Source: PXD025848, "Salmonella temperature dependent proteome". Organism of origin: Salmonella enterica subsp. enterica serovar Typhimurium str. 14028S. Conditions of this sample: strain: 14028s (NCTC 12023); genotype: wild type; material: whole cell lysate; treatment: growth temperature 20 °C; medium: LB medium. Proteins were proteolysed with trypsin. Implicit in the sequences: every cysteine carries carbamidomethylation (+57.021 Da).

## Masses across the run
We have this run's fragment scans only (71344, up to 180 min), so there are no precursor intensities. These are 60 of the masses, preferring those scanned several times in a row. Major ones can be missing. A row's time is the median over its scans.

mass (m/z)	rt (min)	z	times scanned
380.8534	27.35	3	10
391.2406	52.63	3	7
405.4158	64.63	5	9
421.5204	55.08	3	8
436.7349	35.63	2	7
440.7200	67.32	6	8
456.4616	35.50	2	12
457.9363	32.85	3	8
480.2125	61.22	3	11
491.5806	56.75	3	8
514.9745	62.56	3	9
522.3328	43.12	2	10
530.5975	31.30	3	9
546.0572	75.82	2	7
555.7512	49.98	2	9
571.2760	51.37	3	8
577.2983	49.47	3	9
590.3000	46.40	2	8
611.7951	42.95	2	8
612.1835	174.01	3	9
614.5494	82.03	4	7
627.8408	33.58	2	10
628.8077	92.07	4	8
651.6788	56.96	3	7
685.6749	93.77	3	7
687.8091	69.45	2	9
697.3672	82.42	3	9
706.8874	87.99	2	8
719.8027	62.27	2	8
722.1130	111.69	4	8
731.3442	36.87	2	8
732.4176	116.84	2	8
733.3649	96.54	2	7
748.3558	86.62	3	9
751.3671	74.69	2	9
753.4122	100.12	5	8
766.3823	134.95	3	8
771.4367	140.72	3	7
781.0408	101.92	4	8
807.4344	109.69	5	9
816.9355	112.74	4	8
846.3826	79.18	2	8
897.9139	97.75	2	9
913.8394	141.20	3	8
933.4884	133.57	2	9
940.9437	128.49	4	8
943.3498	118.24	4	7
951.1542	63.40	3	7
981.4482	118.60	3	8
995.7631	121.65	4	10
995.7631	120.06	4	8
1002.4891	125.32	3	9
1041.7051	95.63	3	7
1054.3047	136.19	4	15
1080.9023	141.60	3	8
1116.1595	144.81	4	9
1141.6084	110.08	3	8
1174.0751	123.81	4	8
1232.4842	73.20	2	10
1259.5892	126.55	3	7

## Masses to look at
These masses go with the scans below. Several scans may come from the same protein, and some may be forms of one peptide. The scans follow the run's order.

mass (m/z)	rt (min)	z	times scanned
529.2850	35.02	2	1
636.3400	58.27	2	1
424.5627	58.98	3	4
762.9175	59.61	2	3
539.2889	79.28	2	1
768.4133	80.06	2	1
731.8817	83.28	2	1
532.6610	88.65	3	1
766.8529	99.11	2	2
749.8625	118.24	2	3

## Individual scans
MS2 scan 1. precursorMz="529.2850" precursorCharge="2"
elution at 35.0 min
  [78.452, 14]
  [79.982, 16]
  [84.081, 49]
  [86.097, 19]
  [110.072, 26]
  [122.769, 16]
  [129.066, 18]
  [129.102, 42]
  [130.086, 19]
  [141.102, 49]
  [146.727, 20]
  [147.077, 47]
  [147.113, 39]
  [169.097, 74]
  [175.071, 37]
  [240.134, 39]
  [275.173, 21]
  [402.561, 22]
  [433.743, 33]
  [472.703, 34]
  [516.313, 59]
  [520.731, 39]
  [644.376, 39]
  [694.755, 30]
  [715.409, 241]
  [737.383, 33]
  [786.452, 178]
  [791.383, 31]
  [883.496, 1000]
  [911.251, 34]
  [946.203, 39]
Leading candidate: SSPAAQAGLQK (0.99)
Source protein: peptidase Do (degQ, A0A0F6B7D9)
Matched peaks:
  84.081 K-NH3 immonium
  86.097 L/I immonium
  129.066 int(AG)
  129.102 y1-H2O
  130.086 y1-NH3
  141.102 int(PA-CO)
  147.077 a2
  147.113 y1
  169.097 int(PA)
  175.071 b2
  240.134 int(PAA)
  275.173 y2
  433.743 y9-NH3(2+)
  516.313 y5
  644.376 y6
  715.409 y7
  786.452 y8
  883.496 y9

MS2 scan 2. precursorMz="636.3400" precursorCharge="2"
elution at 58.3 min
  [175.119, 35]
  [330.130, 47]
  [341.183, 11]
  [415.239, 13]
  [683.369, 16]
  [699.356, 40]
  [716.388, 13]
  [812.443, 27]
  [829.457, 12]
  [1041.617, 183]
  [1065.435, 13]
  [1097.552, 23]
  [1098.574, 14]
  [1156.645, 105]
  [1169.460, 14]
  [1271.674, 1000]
Leading candidate: DDVIIGVNRDR (0.99)
Source protein: peptidase Do (degQ, A0A0F6B7D9)
Matched peaks:
  175.119 y1
  330.130 b3
  415.239 y7(2+)
  699.356 y6-NH3
  716.388 y6
  812.443 y7-NH3
  829.457 y7
  1041.617 y9
  1097.552 b10
  1156.645 y10
  1271.674 prec

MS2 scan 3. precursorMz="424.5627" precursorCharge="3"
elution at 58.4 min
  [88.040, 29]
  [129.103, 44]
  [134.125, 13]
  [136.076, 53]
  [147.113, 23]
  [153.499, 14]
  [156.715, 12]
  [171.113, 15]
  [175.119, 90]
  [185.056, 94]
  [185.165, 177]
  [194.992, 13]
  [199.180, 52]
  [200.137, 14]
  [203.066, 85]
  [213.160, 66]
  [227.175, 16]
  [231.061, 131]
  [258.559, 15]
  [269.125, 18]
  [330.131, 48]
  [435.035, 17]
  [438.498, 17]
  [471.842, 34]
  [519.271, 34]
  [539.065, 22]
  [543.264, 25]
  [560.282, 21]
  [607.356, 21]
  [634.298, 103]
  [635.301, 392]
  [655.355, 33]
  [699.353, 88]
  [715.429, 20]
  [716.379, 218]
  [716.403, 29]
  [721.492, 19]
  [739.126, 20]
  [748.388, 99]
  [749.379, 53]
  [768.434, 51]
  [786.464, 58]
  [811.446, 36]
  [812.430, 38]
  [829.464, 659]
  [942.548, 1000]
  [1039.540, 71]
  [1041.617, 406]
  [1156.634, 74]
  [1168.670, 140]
The same neutral mass as scan 2, in a different charge state and at about the same time. Recurring here: scan 2's b3, y1, y6, y7, y9 and y10.
Leading candidate: DDVIIGVNRDR (0.99)
Source protein: peptidase Do (degQ, A0A0F6B7D9)
Matched peaks:
  88.040 a1
  171.113 int(IG)
  175.119 y1
  185.165 int(VI-CO)
  199.180 int(II-CO)
  203.066 a2
  213.160 int(VI)
  227.175 int(II)
  231.061 b2
  330.131 b3
  543.264 y4-NH3
  699.353 y6-NH3
  716.379 y6
  811.446 y7-H2O
  812.430 y7-NH3
  829.464 y7
  942.548 y8
  1041.617 y9
  1156.634 y10

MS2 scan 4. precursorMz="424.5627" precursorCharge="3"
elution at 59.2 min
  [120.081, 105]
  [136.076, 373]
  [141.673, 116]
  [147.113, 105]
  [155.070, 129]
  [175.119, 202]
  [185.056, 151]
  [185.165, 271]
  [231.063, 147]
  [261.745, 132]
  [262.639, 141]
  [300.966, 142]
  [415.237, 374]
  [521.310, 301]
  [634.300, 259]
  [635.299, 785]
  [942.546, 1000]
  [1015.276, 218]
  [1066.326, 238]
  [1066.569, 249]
The same precursor as scan 3. Recurring here: that scan's b2, y1 and y8.
Leading candidate: DDVIIGVNRDR (0.90)
Source protein: peptidase Do (degQ, A0A0F6B7D9)
Matched peaks:
  175.119 y1
  231.063 b2
  415.237 y7(2+)
  521.310 y9(2+)
  942.546 y8

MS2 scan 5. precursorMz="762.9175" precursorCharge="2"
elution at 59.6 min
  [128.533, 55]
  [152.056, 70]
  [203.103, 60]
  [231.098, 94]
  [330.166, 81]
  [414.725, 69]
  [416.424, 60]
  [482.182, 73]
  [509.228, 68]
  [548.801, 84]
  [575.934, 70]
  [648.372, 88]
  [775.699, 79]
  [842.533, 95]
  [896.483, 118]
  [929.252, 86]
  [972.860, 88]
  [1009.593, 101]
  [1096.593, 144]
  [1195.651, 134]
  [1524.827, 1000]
Leading candidate: LESVAGPSRMKPPR (0.40)
Source protein: Heat shock protein (hslV, A0A447TQM8), if the peptide is right
Matched peaks:
  330.166 b3
  548.801 y10(2+)
  1096.593 y10
  1195.651 y11
  1524.827 prec

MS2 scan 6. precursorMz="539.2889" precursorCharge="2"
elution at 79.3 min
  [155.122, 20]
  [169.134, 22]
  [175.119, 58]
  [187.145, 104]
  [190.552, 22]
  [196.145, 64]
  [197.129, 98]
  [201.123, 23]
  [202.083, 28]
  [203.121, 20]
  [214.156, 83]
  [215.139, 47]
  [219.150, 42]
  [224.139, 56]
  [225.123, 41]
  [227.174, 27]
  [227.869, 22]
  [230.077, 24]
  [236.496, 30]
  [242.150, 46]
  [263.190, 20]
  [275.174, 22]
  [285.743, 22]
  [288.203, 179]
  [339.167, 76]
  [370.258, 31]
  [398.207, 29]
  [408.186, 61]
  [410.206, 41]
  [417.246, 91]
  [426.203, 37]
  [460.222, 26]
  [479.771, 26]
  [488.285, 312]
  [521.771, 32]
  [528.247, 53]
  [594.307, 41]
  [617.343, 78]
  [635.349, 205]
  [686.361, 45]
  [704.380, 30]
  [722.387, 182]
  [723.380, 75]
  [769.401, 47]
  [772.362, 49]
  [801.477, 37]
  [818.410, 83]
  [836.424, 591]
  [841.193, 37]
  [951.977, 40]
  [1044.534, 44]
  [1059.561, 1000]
Leading candidate: QLNSFAELR (0.99)
Source protein: peptidase Do (degQ, A0A0F6B7D9)
Matched peaks:
  175.119 y1
  202.083 int(NS)
  214.156 a2
  224.139 b2-H2O
  225.123 b2-NH3
  242.150 b2
  288.203 y2
  339.167 b3-NH3
  410.206 y7-NH3(2+)
  417.246 y3
  426.203 b4-NH3
  488.285 y4
  617.343 y5-H2O
  635.349 y5
  704.380 y6-H2O
  722.387 y6
  772.362 b7-H2O
  818.410 y7-H2O
  836.424 y7

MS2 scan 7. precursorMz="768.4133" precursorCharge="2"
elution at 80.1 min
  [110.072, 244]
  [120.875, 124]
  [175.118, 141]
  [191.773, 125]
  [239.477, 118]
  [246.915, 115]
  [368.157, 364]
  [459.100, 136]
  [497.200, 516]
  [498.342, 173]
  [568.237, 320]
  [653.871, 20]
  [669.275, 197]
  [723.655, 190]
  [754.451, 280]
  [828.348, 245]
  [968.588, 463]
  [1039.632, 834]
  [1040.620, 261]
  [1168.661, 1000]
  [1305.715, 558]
Leading candidate: [Acetyl]-STHEATLQQPLLR (0.99)
Source protein: Dipeptide transporter ATP-binding subunit (dppF, A0A0F6B8A9)
Matched peaks:
  110.072 H immonium
  175.118 y1
  368.157 b3
  497.200 b4
  498.342 y4
  568.237 b5
  669.275 b6
  754.451 y6
  968.588 y8
  1039.632 y9
  1168.661 y10
  1305.715 y11

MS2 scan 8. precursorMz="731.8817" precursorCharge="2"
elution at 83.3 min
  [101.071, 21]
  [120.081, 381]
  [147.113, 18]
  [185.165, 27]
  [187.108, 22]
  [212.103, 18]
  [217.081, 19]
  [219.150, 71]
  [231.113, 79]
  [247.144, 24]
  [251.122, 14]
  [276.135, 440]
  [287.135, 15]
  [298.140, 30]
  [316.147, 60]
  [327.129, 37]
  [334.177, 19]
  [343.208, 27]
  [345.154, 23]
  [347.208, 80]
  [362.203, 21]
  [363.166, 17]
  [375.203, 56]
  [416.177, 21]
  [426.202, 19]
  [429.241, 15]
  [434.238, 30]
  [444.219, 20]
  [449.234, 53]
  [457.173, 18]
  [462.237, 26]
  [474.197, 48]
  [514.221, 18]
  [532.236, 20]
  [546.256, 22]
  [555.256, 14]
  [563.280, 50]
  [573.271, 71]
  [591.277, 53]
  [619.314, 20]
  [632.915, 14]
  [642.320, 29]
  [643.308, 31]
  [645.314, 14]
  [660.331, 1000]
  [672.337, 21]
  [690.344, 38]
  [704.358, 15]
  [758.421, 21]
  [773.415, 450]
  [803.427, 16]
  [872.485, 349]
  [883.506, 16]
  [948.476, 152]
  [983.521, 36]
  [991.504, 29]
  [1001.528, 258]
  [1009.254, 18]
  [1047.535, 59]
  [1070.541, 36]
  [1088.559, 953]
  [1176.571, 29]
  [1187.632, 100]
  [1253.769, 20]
Leading candidate: GAFVSEVLPNSGSAK (0.99)
Source protein: peptidase Do (degQ, A0A0F6B7D9)
Matched peaks:
  101.071 a2
  120.081 F immonium
  147.113 y1
  187.108 int(VS)
  212.103 int(PN)
  217.081 int(SE)
  219.150 int(FV-CO)
  247.144 int(FV)
  276.135 b3
  334.177 int(FVS)
  347.208 a4
  362.203 y4
  375.203 b4
  434.238 a5
  449.234 y5
  462.237 b5
  546.256 y6-NH3
  563.280 y6
  573.271 b6-H2O
  591.277 b6
  642.320 y7-H2O
  643.308 y7-NH3
  660.331 y7
  672.337 b7-H2O
  690.344 b7
  773.415 y8
  803.427 b8
  872.485 y9
  983.521 y10-H2O
  1001.528 y10
  1070.541 y11-H2O
  1088.559 y11
  1187.632 y12
Probable co-eluting peptide: TGQEVSEIEFAPR, 2+, precursor 731.86. Ions: b3 287.135, y3 343.208, b4 416.177, y8 948.476

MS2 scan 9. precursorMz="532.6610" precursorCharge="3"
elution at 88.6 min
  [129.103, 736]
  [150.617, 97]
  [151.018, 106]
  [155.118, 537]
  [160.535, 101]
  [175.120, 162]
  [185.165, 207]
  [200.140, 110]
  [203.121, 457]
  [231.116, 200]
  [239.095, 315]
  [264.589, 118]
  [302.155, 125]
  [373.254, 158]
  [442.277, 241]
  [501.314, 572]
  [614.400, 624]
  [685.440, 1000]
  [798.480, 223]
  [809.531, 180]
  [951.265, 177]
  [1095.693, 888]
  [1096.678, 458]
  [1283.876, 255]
Leading candidate: VMAAKPSIIALQVVR (0.99)
Source protein: peptidase Do (degQ, A0A0F6B7D9)
Matched peaks:
  175.120 y1
  200.140 int(AK)
  203.121 a2
  231.116 b2
  302.155 b3
  373.254 y3
  501.314 y4
  614.400 y5
  685.440 y6
  1095.693 y10

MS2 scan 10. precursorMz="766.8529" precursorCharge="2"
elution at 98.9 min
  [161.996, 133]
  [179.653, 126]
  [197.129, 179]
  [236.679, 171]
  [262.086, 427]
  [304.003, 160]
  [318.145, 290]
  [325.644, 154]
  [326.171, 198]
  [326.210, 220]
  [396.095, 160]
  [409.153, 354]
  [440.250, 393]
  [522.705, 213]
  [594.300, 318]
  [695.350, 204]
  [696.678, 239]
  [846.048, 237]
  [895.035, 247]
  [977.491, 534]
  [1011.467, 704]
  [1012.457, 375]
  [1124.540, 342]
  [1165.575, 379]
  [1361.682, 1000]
Leading candidate: TCFINMATGGFGTR (0.90)
Source protein: Probable lipid kinase YegS (yegS, Q8ZNP1)
Matched peaks:
  262.086 b2
  409.153 b3
  594.300 y6
  695.350 y7
  1011.467 y10
  1124.540 y11

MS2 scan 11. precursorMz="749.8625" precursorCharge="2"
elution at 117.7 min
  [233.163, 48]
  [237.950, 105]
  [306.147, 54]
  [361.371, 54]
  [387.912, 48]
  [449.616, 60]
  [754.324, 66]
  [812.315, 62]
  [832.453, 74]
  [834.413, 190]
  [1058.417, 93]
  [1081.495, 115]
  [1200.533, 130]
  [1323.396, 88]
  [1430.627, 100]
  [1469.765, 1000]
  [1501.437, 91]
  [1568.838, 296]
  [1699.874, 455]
Leading candidate: SAFIDMPFTQWR (0.60)
Source protein: Oxidoreductase UcpA (yohF, A0A0F6B3N1), if the peptide is right
Matched peaks:
  306.147 b3
  834.413 y6
Probable co-eluting peptide: LHNMEELFGEVMVPTEEVVEIRGGQR, 4+, precursor 750.37. Ions: b6 754.324, b10 1200.533, y13 1469.765, y14 1568.838, y15 1699.874

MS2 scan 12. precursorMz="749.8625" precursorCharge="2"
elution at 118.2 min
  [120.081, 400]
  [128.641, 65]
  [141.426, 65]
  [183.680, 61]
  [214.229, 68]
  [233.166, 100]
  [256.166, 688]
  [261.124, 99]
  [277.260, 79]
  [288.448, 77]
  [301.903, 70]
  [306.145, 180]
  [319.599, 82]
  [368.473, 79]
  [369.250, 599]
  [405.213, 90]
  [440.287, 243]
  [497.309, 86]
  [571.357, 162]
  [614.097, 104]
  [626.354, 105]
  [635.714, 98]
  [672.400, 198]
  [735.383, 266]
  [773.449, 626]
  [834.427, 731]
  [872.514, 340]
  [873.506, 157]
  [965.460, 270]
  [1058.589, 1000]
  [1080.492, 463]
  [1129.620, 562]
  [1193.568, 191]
Leading candidate: SAFIDMPFTQWR (0.90)
Source protein: Oxidoreductase UcpA (yohF, A0A0F6B3N1)
Matched peaks:
  120.081 F immonium
  306.145 b3
  834.427 y6
  965.460 y7
  1080.492 y8
  1193.568 y9

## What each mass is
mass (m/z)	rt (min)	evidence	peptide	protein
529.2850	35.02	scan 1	SSPAAQAGLQK	degQ
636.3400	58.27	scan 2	DDVIIGVNRDR	degQ
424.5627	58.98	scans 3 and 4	DDVIIGVNRDR	degQ
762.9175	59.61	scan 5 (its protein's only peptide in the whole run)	LESVAGPSRMKPPR (only a guess)	hslV, if the peptide is right (rests on one peptide)
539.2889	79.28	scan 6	QLNSFAELR	degQ
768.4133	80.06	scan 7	[Acetyl]-STHEATLQQPLLR	dppF
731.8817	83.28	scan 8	GAFVSEVLPNSGSAK	degQ
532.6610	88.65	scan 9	VMAAKPSIIALQVVR	degQ
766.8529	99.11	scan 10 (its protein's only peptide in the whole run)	TCFINMATGGFGTR	yegS (rests on one peptide)
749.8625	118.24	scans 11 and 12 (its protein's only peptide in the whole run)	SAFIDMPFTQWR	yohF (rests on one peptide)

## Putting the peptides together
- Scans 1, 2, 3, 4, 6, 8 and 9: 5 peptides of peptidase Do (degQ, A0A0F6B7D9). These scans cover residues 291-305, 321-329, 400-421 and 431-445 of its 455 residues.